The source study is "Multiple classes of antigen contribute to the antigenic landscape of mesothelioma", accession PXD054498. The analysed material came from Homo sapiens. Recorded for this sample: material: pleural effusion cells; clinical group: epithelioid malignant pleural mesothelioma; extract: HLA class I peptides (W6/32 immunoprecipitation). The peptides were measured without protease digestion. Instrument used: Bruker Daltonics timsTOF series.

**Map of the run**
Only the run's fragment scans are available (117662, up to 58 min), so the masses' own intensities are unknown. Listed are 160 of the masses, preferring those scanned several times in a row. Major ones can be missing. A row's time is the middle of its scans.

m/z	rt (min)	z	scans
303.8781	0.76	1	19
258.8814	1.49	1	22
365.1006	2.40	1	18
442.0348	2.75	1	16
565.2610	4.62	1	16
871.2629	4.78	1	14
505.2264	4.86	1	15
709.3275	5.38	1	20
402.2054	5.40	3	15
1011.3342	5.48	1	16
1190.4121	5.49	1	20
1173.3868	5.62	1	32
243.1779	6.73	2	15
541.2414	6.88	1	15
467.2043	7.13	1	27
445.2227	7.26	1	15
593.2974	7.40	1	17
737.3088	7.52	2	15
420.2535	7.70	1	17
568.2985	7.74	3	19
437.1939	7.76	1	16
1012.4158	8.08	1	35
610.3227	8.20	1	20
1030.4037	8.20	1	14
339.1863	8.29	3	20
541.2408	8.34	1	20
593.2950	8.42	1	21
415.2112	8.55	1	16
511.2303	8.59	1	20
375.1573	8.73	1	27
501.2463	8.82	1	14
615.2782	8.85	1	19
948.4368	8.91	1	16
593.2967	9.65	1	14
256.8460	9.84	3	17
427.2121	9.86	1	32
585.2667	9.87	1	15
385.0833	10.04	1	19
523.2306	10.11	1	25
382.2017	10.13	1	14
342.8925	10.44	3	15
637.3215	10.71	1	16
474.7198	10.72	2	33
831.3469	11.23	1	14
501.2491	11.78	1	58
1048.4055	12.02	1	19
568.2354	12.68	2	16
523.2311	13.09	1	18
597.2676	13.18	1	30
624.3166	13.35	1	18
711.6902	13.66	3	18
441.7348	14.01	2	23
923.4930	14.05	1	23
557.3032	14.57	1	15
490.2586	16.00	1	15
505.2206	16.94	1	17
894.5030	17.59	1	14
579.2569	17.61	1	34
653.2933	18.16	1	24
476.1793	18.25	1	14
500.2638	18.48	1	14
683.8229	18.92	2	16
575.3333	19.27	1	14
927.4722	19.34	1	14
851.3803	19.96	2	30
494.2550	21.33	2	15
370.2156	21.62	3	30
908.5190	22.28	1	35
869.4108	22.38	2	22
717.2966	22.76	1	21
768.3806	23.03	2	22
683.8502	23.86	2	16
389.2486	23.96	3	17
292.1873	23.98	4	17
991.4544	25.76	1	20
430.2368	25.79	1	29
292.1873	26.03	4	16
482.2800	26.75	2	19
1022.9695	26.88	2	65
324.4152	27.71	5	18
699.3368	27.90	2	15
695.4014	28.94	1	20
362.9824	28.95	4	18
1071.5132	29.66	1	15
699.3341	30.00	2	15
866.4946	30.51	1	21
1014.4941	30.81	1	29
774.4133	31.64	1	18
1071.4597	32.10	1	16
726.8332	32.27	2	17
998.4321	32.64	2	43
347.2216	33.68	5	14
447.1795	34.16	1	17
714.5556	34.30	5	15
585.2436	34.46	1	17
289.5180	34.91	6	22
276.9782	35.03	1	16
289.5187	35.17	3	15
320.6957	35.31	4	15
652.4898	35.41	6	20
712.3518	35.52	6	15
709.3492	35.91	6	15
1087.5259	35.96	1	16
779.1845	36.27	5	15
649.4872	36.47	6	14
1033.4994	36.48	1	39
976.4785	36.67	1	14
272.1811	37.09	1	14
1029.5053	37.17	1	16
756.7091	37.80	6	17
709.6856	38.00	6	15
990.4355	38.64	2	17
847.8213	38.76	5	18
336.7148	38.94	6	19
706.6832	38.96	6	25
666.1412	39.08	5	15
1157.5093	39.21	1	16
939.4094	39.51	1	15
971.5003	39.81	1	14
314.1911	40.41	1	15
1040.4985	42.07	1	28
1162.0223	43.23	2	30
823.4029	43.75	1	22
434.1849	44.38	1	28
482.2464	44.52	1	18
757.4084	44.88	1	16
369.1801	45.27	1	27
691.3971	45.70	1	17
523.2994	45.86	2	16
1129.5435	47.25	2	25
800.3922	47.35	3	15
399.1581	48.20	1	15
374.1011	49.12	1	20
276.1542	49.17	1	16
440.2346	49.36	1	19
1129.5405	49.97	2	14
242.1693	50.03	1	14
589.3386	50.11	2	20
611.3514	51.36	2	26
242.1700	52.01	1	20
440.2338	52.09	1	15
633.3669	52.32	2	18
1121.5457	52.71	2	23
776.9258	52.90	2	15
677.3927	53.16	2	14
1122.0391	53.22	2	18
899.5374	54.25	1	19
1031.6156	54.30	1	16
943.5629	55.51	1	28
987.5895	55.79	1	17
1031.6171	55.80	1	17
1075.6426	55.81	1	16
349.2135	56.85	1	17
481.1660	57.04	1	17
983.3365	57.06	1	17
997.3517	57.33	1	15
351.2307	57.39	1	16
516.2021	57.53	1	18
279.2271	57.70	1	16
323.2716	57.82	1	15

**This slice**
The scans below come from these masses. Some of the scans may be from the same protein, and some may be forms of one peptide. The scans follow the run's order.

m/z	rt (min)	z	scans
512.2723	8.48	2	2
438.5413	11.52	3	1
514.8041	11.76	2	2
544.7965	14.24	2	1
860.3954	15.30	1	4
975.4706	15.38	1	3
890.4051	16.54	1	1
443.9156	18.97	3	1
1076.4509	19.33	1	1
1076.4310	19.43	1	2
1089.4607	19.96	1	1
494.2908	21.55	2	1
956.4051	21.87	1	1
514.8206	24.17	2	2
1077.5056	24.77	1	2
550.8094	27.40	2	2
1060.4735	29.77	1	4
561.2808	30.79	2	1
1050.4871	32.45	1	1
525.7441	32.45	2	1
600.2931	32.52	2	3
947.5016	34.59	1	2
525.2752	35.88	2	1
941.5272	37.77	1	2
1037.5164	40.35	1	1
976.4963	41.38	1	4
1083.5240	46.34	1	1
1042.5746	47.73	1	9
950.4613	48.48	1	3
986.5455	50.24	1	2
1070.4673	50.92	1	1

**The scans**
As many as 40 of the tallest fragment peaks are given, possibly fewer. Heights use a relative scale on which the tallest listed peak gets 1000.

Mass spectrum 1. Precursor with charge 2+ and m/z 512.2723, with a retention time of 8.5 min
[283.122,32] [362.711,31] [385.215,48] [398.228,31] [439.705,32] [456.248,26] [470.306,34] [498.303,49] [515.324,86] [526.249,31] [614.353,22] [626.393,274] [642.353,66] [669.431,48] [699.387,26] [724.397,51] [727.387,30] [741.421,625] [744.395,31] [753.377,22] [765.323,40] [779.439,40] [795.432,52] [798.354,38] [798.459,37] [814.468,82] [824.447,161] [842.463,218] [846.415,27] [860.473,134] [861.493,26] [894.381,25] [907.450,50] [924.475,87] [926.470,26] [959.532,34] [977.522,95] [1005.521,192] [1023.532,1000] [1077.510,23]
Best candidate: VERIKDTY (prob. 99%)
Explained peaks: 283.122 = y2, 362.711 = b6-NH3^2, 385.215 = b3, 398.228 = y6^2, 470.306 = a4, 498.303 = b4, 526.249 = y4, 626.393 = b5, 724.397 = b6-NH3, 741.421 = b6, 795.432 = y6, 814.468 = a7, 824.447 = b7-H2O, 842.463 = b7, 907.450 = y7-NH3, 924.475 = y7, 1023.532 = prec

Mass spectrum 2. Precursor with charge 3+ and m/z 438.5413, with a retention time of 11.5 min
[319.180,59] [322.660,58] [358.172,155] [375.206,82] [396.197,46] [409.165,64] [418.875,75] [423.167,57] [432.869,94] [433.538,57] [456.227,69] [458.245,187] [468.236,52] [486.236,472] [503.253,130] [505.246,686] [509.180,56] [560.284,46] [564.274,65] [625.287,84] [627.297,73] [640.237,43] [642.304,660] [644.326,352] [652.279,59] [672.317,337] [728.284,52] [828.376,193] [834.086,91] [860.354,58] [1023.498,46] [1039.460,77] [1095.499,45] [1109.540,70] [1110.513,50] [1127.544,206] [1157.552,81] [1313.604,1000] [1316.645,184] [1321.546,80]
Best candidate: RSNQWHGRSW (prob. 99%)
Explained peaks: 358.172 = b3, 396.197 = b6-H2O^2, 432.869 = prec-NH3^3, 458.245 = a4, 468.236 = b4-H2O, 486.236 = b4, 503.253 = b8-NH3^2, 505.246 = y4, 625.287 = y5-NH3, 642.304 = y5, 644.326 = a5, 672.317 = b5, 828.376 = y6, 1109.540 = b9, 1313.604 = prec

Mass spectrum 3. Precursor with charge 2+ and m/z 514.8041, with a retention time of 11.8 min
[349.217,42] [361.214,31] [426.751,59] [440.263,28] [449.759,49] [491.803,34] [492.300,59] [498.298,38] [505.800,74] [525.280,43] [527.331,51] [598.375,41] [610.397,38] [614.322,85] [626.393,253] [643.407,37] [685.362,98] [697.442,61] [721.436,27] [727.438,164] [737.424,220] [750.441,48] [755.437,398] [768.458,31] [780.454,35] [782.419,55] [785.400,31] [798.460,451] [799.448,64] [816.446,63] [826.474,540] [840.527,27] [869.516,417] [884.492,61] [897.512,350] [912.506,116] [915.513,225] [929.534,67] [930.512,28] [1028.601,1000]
Best candidate: VLREKEAAL (prob. 99%)
Explained peaks: 498.298 = b4, 505.800 = prec-H2O^2, 527.331 = internal LREK, 626.393 = b5, 727.438 = a6, 737.424 = b6-H2O, 755.437 = b6, 816.446 = y7, 826.474 = b7, 869.516 = a8, 897.512 = b8, 912.506 = y8-NH3, 929.534 = y8, 1028.601 = prec

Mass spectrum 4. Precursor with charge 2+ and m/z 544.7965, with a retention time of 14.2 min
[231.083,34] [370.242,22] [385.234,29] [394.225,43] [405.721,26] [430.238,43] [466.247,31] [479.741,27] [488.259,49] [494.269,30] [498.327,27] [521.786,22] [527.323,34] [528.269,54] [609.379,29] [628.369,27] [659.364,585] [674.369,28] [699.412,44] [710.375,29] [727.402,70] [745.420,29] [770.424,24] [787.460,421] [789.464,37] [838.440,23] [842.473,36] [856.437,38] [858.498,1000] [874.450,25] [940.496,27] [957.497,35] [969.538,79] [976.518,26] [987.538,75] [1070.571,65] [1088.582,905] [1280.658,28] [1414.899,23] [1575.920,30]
Best candidate: TEAKLREEL (prob. 99%)
Explained peaks: 385.234 = y6-H2O^2, 394.225 = y6^2, 405.721 = b7-H2O^2, 430.238 = b4, 494.269 = y8^2, 527.323 = internal KLRE, 528.269 = y4-H2O, 659.364 = y5, 699.412 = b6, 770.424 = y6-NH3, 787.460 = y6, 858.498 = y7, 957.497 = b8, 969.538 = y8-H2O, 987.538 = y8, 1088.582 = prec

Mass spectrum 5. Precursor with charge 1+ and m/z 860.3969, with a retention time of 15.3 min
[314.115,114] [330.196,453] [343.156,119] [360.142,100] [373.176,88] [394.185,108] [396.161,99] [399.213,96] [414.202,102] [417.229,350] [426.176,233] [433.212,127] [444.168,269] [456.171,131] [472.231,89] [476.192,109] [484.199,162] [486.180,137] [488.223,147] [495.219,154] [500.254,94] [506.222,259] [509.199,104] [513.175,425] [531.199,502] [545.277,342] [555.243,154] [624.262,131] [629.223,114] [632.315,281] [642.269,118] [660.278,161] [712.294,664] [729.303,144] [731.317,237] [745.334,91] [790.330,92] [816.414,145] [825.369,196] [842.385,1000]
Best candidate: QEADSPTL (prob. 90%)
Explained peaks: 330.196 = y3, 399.213 = y4-H2O, 417.229 = y4, 444.168 = b4, 531.199 = b5, 729.303 = b7, 842.385 = prec-H2O

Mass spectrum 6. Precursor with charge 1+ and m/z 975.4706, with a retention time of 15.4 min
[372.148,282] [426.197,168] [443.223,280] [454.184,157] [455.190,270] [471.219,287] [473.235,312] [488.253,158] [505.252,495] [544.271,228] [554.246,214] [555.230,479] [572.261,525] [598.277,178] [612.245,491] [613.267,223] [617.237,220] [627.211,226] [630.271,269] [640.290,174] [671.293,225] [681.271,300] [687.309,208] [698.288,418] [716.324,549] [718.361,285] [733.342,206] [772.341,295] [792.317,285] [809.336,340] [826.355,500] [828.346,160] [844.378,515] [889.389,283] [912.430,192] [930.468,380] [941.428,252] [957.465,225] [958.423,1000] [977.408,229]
Best candidate: GEANVTGSQL (prob. 99%)
Explained peaks: 372.148 = b4, 443.223 = a5, 454.184 = b5-NH3, 471.219 = b5, 488.253 = y5-NH3, 505.252 = y5, 544.271 = a6, 554.246 = b6-H2O, 555.230 = b6-NH3, 572.261 = b6, 612.245 = b7-NH3, 698.288 = b8-H2O, 716.324 = b8, 718.361 = y7, 826.355 = b9-H2O, 844.378 = b9, 957.465 = prec-H2O, 958.423 = prec-NH3

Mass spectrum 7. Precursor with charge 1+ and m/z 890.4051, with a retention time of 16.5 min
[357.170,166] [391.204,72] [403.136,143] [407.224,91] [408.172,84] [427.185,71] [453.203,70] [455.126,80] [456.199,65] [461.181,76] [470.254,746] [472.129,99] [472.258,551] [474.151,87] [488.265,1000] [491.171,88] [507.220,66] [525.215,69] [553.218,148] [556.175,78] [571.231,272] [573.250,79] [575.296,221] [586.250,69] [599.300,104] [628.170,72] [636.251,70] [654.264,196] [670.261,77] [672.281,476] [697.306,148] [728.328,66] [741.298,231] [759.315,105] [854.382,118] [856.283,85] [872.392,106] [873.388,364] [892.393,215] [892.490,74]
Best candidate: GEESPATSL (prob. 99%)
Explained peaks: 357.170 = internal SPAT, 391.204 = y4, 403.136 = b4, 470.254 = y5-H2O, 488.265 = y5, 553.218 = b6-H2O, 571.231 = b6, 575.296 = y6, 654.264 = b7-H2O, 672.281 = b7, 741.298 = b8-H2O, 759.315 = b8, 872.392 = prec-H2O, 873.388 = prec-NH3

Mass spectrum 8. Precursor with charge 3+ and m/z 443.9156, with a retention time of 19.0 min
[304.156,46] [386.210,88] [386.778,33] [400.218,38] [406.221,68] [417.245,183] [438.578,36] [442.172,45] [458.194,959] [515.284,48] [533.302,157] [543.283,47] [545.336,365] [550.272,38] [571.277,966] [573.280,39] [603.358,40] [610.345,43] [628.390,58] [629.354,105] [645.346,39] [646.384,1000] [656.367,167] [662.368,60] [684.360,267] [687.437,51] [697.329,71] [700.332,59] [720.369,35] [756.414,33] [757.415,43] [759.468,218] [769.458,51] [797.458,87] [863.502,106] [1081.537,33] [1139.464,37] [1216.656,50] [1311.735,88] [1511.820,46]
Best candidate: REGDLLTKERL (prob. 99%)
Explained peaks: 400.218 = y3-NH3, 417.245 = y3, 458.194 = b4, 515.284 = internal TKER, 543.283 = a5, 545.336 = y4, 571.277 = b5, 629.354 = y5-NH3, 646.384 = y5, 656.367 = a6, 684.360 = b6, 759.468 = y6

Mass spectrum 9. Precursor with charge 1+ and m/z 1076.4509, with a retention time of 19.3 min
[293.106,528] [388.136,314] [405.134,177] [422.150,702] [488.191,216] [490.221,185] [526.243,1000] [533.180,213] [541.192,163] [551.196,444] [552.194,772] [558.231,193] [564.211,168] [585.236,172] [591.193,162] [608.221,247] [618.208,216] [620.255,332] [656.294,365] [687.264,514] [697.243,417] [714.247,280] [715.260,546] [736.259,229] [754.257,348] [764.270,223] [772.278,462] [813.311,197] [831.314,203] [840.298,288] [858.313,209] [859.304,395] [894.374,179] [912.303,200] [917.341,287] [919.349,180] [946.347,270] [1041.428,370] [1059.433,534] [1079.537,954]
Best candidate: YEEEYGSSL (prob. 90%)
Explained peaks: 293.106 = b2, 388.136 = internal EEE, 422.150 = b3, 526.243 = y5, 533.180 = b4-H2O, 551.196 = b4, 714.247 = b5, 840.298 = b7-H2O, 858.313 = b7, 1059.433 = prec-NH3

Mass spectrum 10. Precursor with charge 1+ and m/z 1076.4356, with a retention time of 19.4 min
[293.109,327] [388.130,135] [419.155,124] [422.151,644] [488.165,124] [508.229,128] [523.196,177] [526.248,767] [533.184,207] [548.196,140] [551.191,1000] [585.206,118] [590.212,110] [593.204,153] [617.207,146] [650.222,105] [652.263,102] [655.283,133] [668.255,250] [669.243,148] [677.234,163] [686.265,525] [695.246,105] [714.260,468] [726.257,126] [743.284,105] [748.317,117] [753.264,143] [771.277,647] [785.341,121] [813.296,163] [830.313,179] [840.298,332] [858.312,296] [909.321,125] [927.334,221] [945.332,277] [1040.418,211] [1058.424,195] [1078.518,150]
The same precursor as scan 9 and at about the same time. Recurring here: scan 9's b2, b3, b4, b5, b7 and y5.
Best candidate: YEEEYGSSL (prob. 99%)
Explained peaks: 293.109 = b2, 388.130 = internal EEE, 422.151 = b3, 508.229 = y5-H2O, 523.196 = a4, 526.248 = y5, 533.184 = b4-H2O, 551.191 = b4, 655.283 = y6, 686.265 = a5, 714.260 = b5, 743.284 = a6, 753.264 = b6-H2O, 771.277 = b6, 830.313 = a7, 840.298 = b7-H2O, 858.312 = b7, 927.334 = b8-H2O, 945.332 = b8, 1058.424 = prec-H2O

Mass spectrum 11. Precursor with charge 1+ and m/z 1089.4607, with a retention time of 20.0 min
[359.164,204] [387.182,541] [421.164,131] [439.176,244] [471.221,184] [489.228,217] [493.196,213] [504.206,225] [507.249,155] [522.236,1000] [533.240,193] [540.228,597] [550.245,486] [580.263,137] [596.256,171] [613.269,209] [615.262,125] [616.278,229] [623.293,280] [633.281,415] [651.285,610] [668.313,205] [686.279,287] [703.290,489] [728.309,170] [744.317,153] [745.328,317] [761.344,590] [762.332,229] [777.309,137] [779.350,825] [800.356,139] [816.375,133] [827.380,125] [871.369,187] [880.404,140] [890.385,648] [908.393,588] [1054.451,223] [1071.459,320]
Best candidate: GSELYTQEY (prob. 99%)
Explained peaks: 387.182 = b4, 421.164 = y3-H2O, 439.176 = y3, 540.228 = y4, 550.245 = b5, 623.293 = a6, 633.281 = b6-H2O, 651.285 = b6, 686.279 = y5-NH3, 703.290 = y5, 761.344 = b7-H2O, 762.332 = b7-NH3, 779.350 = b7, 816.375 = y6, 880.404 = a8, 890.385 = b8-H2O, 908.393 = b8, 1071.459 = prec-H2O

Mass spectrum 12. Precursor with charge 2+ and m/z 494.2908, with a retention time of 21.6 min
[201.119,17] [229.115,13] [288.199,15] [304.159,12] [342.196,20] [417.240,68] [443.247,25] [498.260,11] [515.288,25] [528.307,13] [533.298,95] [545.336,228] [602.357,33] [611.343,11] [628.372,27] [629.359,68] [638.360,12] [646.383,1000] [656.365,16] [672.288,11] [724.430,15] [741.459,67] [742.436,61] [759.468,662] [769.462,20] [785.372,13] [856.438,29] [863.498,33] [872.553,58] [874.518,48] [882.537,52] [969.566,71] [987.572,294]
Compared with scan 8, this peptide measures about 342.16 Da lighter. Recurring here: that scan's y3, y4, y5 and y6. Shifted by that mass: scan 8's b5 to 229.115 (b2 here), b6 to 342.196 (b3 here).
Best candidate: DLLTKERL (prob. 99%)
Explained peaks: 201.119 = a2, 229.115 = b2, 288.199 = y2, 342.196 = b3, 417.240 = y3, 443.247 = b4, 515.288 = internal TKER, 528.307 = y4-NH3, 545.336 = y4, 628.372 = y5-H2O, 629.359 = y5-NH3, 646.383 = y5, 741.459 = y6-H2O, 742.436 = y6-NH3, 759.468 = y6, 872.553 = y7, 987.572 = prec

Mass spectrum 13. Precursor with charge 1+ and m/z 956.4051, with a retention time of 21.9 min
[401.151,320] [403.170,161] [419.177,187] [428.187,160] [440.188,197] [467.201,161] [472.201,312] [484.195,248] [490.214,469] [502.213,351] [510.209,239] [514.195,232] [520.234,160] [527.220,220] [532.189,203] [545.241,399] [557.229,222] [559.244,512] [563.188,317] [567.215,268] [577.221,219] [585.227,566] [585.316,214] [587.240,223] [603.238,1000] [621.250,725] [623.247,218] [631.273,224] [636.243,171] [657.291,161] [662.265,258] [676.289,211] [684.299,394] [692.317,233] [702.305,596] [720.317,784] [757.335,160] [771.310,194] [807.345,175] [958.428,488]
Best candidate: AETTSMVSM (prob. 99%)
Explained peaks: 403.170 = b4, 419.177 = internal ETTS, 467.201 = y4, 472.201 = b5-H2O, 490.214 = b5, 603.238 = b6-H2O, 621.250 = b6, 692.317 = a7, 702.305 = b7-H2O, 720.317 = b7, 807.345 = b8

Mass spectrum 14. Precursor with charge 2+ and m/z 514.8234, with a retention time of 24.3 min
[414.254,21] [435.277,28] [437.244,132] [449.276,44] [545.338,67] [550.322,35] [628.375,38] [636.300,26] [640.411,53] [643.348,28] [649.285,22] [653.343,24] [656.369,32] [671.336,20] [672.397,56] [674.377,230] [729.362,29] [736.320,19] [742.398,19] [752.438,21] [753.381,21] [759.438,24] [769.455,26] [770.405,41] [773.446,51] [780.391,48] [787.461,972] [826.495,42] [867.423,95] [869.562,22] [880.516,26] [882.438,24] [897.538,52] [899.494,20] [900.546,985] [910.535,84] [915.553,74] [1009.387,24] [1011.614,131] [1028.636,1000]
Best candidate: KLLERVSAI (prob. 99%)
Explained peaks: 449.276 = b8^2, 545.338 = y5, 640.411 = b5, 656.369 = y6-H2O, 674.377 = y6, 769.455 = y7-H2O, 787.461 = y7, 826.495 = b7, 869.562 = a8, 880.516 = b8-NH3, 897.538 = b8, 900.546 = y8, 1028.636 = prec
Likely interfering peptide: YSDDIPHAL [z=2] - 437.244 = y4, 550.322 = y5, 780.391 = y7, 867.423 = y8

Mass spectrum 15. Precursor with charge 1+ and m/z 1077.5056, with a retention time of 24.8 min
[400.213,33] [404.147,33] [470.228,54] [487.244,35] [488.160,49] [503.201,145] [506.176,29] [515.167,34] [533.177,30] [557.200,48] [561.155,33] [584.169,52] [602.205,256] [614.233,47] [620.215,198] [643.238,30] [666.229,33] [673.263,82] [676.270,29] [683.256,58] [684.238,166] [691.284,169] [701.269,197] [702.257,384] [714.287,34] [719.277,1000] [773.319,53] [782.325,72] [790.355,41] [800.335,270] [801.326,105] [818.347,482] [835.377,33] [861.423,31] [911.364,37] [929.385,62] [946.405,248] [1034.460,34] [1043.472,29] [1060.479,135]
Best candidate: SEDSSNVVQL (prob. 99%)
Explained peaks: 400.213 = internal SNVV, 488.160 = b5-H2O, 506.176 = b5, 602.205 = b6-H2O, 620.215 = b6, 691.284 = a7, 701.269 = b7-H2O, 702.257 = b7-NH3, 719.277 = b7, 790.355 = a8, 800.335 = b8-H2O, 801.326 = b8-NH3, 818.347 = b8, 861.423 = y8, 929.385 = b9-NH3, 946.405 = b9, 1060.479 = prec-NH3

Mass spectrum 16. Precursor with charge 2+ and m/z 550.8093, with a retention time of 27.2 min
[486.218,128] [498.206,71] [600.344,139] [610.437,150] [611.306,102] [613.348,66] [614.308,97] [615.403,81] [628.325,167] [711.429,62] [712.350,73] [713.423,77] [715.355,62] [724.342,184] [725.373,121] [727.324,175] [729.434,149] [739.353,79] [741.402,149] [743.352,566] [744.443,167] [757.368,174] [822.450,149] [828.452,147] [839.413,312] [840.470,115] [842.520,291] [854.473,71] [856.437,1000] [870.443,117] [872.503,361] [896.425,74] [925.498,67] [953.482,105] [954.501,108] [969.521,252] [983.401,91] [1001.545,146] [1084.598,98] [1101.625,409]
Best candidate: VEQEKEILL (prob. 99%)
Explained peaks: 486.218 = b4, 614.308 = b5, 615.403 = y5, 715.355 = a6, 743.352 = b6, 744.443 = y6, 828.452 = a7, 839.413 = b7-NH3, 856.437 = b7, 872.503 = y7, 969.521 = b8, 1001.545 = y8

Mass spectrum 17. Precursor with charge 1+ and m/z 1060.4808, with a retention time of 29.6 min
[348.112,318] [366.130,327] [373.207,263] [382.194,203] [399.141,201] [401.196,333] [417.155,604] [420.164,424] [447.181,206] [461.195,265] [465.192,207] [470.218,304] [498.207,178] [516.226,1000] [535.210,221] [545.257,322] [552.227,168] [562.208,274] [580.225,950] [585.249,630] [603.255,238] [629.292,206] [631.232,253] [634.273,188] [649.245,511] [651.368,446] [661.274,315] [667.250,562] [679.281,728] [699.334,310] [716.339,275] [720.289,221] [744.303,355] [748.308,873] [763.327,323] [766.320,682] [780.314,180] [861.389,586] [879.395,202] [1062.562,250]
Best candidate: VSDVDYSLY (prob. 99%)
Explained peaks: 348.112 = internal DYS-H2O, 366.130 = internal DYS, 373.207 = a4, 382.194 = y3, 401.196 = b4, 417.155 = internal SDVD, 465.192 = internal VDYS, 516.226 = b5, 545.257 = y4, 661.274 = b6-H2O, 679.281 = b6, 748.308 = b7-H2O, 766.320 = b7, 861.389 = b8-H2O, 879.395 = b8

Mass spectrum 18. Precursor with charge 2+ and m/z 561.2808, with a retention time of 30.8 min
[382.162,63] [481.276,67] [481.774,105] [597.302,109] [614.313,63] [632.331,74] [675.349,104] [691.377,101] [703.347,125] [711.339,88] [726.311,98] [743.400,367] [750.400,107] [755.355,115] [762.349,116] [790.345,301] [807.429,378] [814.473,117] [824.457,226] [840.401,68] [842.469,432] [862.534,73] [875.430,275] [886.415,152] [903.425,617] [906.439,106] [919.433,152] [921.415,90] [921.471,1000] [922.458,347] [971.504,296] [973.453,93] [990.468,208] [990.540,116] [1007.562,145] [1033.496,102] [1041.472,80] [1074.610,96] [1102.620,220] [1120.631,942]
Best candidate: AENGDRFISL (prob. 99%)
Explained peaks: 750.400 = y6, 762.349 = a7, 790.345 = b7, 807.429 = y7, 875.430 = a8, 903.425 = b8, 921.471 = y8, 990.468 = b9, 1033.496 = y9-NH3

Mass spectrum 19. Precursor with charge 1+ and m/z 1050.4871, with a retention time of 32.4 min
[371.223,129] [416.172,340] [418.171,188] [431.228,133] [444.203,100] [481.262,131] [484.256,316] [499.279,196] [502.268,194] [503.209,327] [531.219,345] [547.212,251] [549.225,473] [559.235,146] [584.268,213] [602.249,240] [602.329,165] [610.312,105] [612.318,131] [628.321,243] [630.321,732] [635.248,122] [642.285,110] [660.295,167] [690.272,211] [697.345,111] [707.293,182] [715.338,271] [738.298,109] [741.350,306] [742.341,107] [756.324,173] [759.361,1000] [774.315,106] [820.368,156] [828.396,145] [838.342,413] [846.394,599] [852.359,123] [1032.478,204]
Best candidate: VLMSAQESW (prob. 99%)
Explained peaks: 416.172 = internal SAQE, 418.171 = internal MSAQ, 431.228 = b4, 484.256 = b5-H2O, 502.268 = b5, 531.219 = y4-H2O, 549.225 = y4, 602.249 = y5-H2O, 602.329 = a6, 630.321 = b6, 690.272 = y6-NH3, 707.293 = y6, 741.350 = b7-H2O, 742.341 = b7-NH3, 759.361 = b7, 846.394 = b8, 1032.478 = prec-H2O

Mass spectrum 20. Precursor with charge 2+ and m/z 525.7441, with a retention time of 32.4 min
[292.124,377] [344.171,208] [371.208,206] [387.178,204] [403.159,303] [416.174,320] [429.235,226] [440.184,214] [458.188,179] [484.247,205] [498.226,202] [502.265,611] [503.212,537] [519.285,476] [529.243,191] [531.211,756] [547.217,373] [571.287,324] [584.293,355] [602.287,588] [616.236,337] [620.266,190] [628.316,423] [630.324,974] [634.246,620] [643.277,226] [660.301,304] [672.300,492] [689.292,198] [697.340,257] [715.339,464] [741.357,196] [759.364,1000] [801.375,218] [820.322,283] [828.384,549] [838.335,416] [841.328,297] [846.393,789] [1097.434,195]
The same neutral mass as scan 19, at another charge and at about the same time. The peaks in common include scan 19's b5, b6, b7 and b8.
Best candidate: VLMSAQESW (prob. 99%)
Explained peaks: 292.124 = y2, 403.159 = y3-H2O, 416.174 = internal SAQE, 484.247 = b5-H2O, 502.265 = b5, 531.211 = y4-H2O, 620.266 = y5, 630.324 = b6, 689.292 = y6-H2O, 741.357 = b7-H2O, 759.364 = b7, 820.322 = y7-H2O, 828.384 = b8-H2O, 838.335 = y7, 846.393 = b8

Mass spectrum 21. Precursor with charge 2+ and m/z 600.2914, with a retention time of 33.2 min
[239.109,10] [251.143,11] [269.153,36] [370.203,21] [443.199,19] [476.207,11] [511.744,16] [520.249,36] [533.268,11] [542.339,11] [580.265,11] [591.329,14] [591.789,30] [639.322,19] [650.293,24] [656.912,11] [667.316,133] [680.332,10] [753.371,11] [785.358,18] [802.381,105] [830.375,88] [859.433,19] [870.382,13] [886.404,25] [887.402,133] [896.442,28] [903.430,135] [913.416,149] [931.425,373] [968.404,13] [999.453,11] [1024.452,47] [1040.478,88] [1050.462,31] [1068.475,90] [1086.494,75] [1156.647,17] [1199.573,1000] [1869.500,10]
Best candidate: RESFFYTHL (prob. 99%)
Explained peaks: 251.143 = y2-H2O, 269.153 = y2, 370.203 = y3, 520.249 = b4, 533.268 = y4, 591.789 = prec-NH3^2, 639.322 = a5, 650.293 = b5-NH3, 667.316 = b5, 680.332 = y5, 802.381 = a6, 830.375 = b6, 896.442 = y7-H2O, 903.430 = a7, 913.416 = b7-H2O, 931.425 = b7, 1040.478 = a8, 1050.462 = b8-H2O, 1068.475 = b8, 1199.573 = prec

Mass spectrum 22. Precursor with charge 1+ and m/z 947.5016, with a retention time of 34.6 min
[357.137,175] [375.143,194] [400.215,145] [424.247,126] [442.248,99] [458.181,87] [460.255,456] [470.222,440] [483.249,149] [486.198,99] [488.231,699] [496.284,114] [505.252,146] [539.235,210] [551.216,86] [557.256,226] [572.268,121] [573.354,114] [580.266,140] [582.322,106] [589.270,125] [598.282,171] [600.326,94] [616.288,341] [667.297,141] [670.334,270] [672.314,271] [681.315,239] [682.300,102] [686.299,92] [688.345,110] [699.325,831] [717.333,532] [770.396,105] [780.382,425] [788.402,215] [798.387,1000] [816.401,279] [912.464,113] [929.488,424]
Best candidate: SESALQTVI (prob. 99%)
Explained peaks: 357.137 = b4-H2O, 375.143 = b4, 400.215 = internal SALQ, 470.222 = b5-H2O, 488.231 = b5, 573.354 = y5, 598.282 = b6-H2O, 616.288 = b6, 699.325 = b7-H2O, 717.333 = b7, 788.402 = a8, 798.387 = b8-H2O, 816.401 = b8, 929.488 = prec-H2O

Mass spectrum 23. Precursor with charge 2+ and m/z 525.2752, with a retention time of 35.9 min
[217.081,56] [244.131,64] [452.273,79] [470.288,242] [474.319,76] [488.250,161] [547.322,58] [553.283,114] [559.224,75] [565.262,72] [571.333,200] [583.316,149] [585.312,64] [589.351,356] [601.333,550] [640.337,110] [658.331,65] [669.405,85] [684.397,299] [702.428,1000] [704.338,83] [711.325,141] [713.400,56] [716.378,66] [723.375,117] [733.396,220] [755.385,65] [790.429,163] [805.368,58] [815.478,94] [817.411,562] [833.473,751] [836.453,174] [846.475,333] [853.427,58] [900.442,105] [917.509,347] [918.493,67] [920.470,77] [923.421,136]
Best candidate: SEMIDKLTL (prob. 99%)
Explained peaks: 217.081 = b2, 244.131 = internal DK, 470.288 = internal IDKL, 474.319 = y4, 488.250 = internal MIDK, 571.333 = y5-H2O, 589.351 = y5, 702.428 = y6, 704.338 = b6, 815.478 = y7-H2O, 817.411 = b7, 833.473 = y7, 900.442 = b8-H2O, 918.493 = b8

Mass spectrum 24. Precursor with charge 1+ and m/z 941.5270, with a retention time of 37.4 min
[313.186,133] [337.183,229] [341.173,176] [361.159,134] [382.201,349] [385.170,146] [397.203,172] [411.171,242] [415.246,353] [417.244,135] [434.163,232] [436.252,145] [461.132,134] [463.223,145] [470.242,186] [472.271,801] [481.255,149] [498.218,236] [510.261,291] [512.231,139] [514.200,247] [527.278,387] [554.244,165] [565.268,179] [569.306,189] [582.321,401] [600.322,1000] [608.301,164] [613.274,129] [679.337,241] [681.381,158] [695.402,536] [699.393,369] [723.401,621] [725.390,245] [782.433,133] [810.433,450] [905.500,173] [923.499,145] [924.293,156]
Best candidate: LEVQGPVSL (prob. 99%)
Explained peaks: 341.173 = internal GPVS, 382.201 = internal VQGP, 415.246 = y4, 470.242 = b4, 472.271 = y5, 510.261 = b5-NH3, 527.278 = b5, 582.321 = y6-H2O, 600.322 = y6, 681.381 = y7-H2O, 695.402 = a7, 699.393 = y7, 723.401 = b7, 782.433 = a8, 810.433 = b8, 923.499 = prec-H2O

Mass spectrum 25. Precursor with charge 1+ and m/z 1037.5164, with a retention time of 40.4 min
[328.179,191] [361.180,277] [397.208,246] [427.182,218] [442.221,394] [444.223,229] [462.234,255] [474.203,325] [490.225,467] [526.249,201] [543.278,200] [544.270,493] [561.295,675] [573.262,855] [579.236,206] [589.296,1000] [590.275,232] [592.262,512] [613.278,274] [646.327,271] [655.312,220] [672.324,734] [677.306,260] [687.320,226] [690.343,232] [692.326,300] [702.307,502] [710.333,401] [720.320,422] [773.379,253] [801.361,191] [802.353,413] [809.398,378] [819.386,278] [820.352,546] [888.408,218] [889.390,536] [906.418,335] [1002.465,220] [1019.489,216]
Best candidate: VEVNFTESL (prob. 90%); or DLVFNTESL (prob. 5%)
Explained peaks under the best match: 361.180 = internal VNF, 462.234 = internal VNFT, 490.225 = internal EVNF, 561.295 = a5, 589.296 = b5, 690.343 = b6, 692.326 = y6-H2O, 710.333 = y6, 802.353 = b7-NH3, 809.398 = y7, 819.386 = b7, 888.408 = b8-H2O, 889.390 = b8-NH3, 906.418 = b8

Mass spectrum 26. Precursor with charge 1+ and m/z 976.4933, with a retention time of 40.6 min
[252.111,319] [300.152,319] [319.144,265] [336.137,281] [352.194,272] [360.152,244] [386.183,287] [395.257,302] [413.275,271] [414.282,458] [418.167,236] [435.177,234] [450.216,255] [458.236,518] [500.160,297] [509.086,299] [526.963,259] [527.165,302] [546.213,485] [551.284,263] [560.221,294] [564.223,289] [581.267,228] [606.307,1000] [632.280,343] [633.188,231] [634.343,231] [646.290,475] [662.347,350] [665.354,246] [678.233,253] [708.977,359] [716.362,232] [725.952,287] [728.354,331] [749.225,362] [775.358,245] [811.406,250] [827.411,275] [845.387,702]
Best candidate: FTEGEPLAL (prob. 99%)
Explained peaks: 395.257 = y4-H2O, 413.275 = y4, 435.177 = b4, 546.213 = b5-H2O, 564.223 = b5, 728.354 = y7, 811.406 = y8-H2O, 827.411 = b8-H2O, 845.387 = b8

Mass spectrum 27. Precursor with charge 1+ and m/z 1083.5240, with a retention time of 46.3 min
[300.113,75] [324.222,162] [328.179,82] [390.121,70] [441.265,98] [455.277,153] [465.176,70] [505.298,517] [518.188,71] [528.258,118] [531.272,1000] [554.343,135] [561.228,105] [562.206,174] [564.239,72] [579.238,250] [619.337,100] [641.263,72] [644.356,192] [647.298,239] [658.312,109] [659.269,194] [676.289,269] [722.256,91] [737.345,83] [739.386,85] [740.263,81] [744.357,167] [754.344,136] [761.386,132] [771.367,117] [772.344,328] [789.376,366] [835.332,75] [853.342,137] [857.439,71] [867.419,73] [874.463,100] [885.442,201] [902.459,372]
Best candidate: STEFNPLIY (prob. 99%)
Explained peaks: 324.222 = internal PLI, 505.298 = y4, 561.228 = b5-H2O, 562.206 = b5-NH3, 579.238 = b5, 619.337 = y5, 659.269 = b6-NH3, 676.289 = b6, 761.386 = a7, 771.367 = b7-H2O, 772.344 = b7-NH3, 789.376 = b7, 874.463 = a8, 885.442 = b8-NH3, 902.459 = b8

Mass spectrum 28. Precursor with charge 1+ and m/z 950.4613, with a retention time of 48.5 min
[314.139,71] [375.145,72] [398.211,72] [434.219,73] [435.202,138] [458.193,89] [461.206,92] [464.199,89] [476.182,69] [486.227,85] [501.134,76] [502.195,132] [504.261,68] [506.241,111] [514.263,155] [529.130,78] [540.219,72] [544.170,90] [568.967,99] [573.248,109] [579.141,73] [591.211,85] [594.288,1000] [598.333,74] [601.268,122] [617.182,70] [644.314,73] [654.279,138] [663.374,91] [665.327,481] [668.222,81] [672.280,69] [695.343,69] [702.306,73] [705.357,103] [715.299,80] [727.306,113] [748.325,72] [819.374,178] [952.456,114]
Best candidate: GEVAPSMFL (prob. 95%)
Explained peaks: 594.288 = y5, 644.314 = a7, 654.279 = b7-H2O, 665.327 = y6, 672.280 = b7, 819.374 = b8

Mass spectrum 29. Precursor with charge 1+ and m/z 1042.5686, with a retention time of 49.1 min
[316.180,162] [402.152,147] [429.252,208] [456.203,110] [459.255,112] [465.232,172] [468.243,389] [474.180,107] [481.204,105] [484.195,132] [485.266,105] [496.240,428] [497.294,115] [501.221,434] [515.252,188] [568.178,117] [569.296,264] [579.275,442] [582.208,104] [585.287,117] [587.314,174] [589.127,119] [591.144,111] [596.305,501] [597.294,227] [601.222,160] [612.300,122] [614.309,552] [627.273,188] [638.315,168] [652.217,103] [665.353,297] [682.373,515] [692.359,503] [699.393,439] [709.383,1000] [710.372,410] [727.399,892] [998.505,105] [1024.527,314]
Best candidate: TENGVLLPSL (prob. 90%)
Explained peaks: 316.180 = y3, 402.152 = b4, 429.252 = y4, 484.195 = b5-NH3, 501.221 = b5, 596.305 = b6-H2O, 597.294 = b6-NH3, 614.309 = b6, 699.393 = a7, 709.383 = b7-H2O, 710.372 = b7-NH3, 727.399 = b7, 1024.527 = prec-H2O

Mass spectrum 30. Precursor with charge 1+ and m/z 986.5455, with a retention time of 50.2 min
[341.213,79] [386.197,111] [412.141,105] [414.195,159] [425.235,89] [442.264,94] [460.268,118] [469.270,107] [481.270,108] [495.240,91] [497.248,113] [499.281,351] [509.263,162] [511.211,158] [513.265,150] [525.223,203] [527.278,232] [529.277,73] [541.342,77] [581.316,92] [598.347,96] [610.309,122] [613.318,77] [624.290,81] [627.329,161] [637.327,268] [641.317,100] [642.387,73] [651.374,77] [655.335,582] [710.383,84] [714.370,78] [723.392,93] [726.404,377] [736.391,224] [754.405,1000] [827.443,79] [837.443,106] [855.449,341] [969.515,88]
Best candidate: GEGGLLQVTL (prob. 99%)
Explained peaks: 341.213 = internal LQV, 386.197 = a5, 414.195 = b5, 442.264 = y4-H2O, 460.268 = y4, 499.281 = a6, 509.263 = b6-H2O, 527.278 = b6, 637.327 = b7-H2O, 655.335 = b7, 726.404 = a8, 736.391 = b8-H2O, 754.405 = b8, 837.443 = b9-H2O, 855.449 = b9, 969.515 = prec-NH3

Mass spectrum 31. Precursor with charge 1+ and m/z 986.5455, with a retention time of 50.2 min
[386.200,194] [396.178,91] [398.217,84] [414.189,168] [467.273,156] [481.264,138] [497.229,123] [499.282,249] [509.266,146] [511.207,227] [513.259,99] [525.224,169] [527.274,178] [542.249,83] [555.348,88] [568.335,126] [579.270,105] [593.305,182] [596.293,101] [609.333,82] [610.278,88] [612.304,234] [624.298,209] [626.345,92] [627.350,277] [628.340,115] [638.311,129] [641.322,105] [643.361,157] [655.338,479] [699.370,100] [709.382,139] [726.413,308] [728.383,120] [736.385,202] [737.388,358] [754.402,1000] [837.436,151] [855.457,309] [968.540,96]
The same precursor as scan 30 and at about the same time. Shared peaks include scan 30's b5, b6, b7, b8 and b9.
Best candidate: GEGGLLQVTL (prob. 99%)
Explained peaks: 386.200 = a5, 396.178 = b5-H2O, 414.189 = b5, 499.282 = a6, 509.266 = b6-H2O, 527.274 = b6, 555.348 = y5-H2O, 638.311 = b7-NH3, 655.338 = b7, 726.413 = y7-NH3, 736.385 = b8-H2O, 737.388 = b8-NH3, 754.402 = b8, 837.436 = b9-H2O, 855.457 = b9, 968.540 = prec-H2O

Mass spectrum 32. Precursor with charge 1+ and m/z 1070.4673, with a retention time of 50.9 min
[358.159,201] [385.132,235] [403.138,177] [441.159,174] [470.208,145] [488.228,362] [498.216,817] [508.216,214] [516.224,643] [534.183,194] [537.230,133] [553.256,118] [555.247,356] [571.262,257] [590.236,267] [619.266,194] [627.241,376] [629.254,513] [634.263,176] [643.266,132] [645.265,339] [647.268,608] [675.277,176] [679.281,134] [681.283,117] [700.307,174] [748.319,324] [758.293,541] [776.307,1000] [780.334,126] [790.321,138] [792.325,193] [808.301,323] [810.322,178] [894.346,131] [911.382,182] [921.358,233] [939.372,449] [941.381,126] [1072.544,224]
Best candidate: GEDTLMEYL (prob. 99%)
Explained peaks: 385.132 = b4-H2O, 403.138 = b4, 488.228 = a5, 498.216 = b5-H2O, 516.224 = b5, 537.230 = y4-H2O, 555.247 = y4, 619.266 = a6, 629.254 = b6-H2O, 647.268 = b6, 748.319 = a7, 758.293 = b7-H2O, 776.307 = b7, 911.382 = a8, 921.358 = b8-H2O, 939.372 = b8

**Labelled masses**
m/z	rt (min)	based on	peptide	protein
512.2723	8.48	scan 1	VERIKDTY	LAMA3
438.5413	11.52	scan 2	RSNQWHGRSW	RAMAC (or a close relative)
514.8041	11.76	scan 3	VLREKEAAL	LRIF1
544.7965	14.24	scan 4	TEAKLREEL	THAP11
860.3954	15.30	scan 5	QEADSPTL	ITGB7
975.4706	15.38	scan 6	GEANVTGSQL	LRIF1
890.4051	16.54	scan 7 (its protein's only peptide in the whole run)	GEESPATSL	PGRMC2 (rests on one peptide)
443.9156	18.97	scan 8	REGDLLTKERL	CYFIP1 (or a close relative)
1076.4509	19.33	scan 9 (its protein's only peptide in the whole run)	YEEEYGSSL	ANXA5 (rests on one peptide)
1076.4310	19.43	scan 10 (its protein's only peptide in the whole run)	YEEEYGSSL	ANXA5 (rests on one peptide)
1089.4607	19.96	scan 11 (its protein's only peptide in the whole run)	GSELYTQEY	RBM33 (rests on one peptide)
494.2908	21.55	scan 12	DLLTKERL	CYFIP1 (or a close relative)
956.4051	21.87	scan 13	AETTSMVSM	PDCD10
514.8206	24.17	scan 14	KLLERVSAI	NELFB
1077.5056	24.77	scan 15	SEDSSNVVQL	ITGB7
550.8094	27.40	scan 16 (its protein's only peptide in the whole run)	VEQEKEILL	BAG2 (rests on one peptide)
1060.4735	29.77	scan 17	VSDVDYSLY	ETNK1
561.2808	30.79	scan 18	AENGDRFISL	LAMA3
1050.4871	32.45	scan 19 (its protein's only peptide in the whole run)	VLMSAQESW	HLA-DRA (rests on one peptide)
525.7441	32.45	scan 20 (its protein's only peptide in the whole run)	VLMSAQESW	HLA-DRA (rests on one peptide)
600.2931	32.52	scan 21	RESFFYTHL	CYFIP1
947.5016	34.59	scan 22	SESALQTVI	LAMA3
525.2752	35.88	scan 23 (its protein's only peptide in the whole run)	SEMIDKLTL	ATP5F1C (rests on one peptide)
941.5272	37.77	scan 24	LEVQGPVSL	LAMA3
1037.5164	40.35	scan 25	VEVNFTESL	PDCD10
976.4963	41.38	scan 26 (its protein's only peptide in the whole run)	FTEGEPLAL	FCGR1A (rests on one peptide)
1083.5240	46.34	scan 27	STEFNPLIY	MADD
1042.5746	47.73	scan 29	TENGVLLPSL	NELFB
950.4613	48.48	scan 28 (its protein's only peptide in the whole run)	GEVAPSMFL	NPC1 (rests on one peptide)
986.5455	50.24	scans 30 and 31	GEGGLLQVTL	MADD
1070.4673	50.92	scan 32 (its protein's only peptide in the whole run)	GEDTLMEYL	CYCS (rests on one peptide)

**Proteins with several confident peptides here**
- Scans 1, 18, 22 and 24: 4 peptides of Laminin subunit alpha-3 (LAMA3, Q16787). These scans cover residues 2200-2208, 2313-2320, 2638-2647 and 3319-3327 of its 3333 residues.
- Scans 3 and 6: 2 peptides of Ligand-dependent nuclear receptor-interacting factor 1 (LRIF1, Q5T3J3). These scans cover residues 656-665 and 751-759 of its 769 residues.
- Scans 5 and 15: 2 peptides of Integrin beta-7 (ITGB7, P26010). These scans cover residues 372-381 and 791-798 of its 798 residues.
- Scans 8, 12 and 21: 3 peptides of Cytoplasmic FMR1-interacting protein 1 (CYFIP1, Q7L576). These scans cover residues 597-605 and 1076-1086 of its 1253 residues. 2 of the peptides could also come from a close relative.
- Scans 13 and 25: 2 peptides of Programmed cell death protein 10 (PDCD10, Q9BUL8). These scans cover residues 12-20 and 72-80 of its 212 residues.
- Scans 14 and 29: 2 peptides of Negative elongation factor B (NELFB, Q8WX92). These scans cover residues 35-44 and 72-80 of its 580 residues.
- Scans 27, 30 and 31: 2 peptides of MAP kinase-activating death domain protein (MADD, Q8WXG6). These scans cover residues 470-478 and 1554-1563 of its 1647 residues.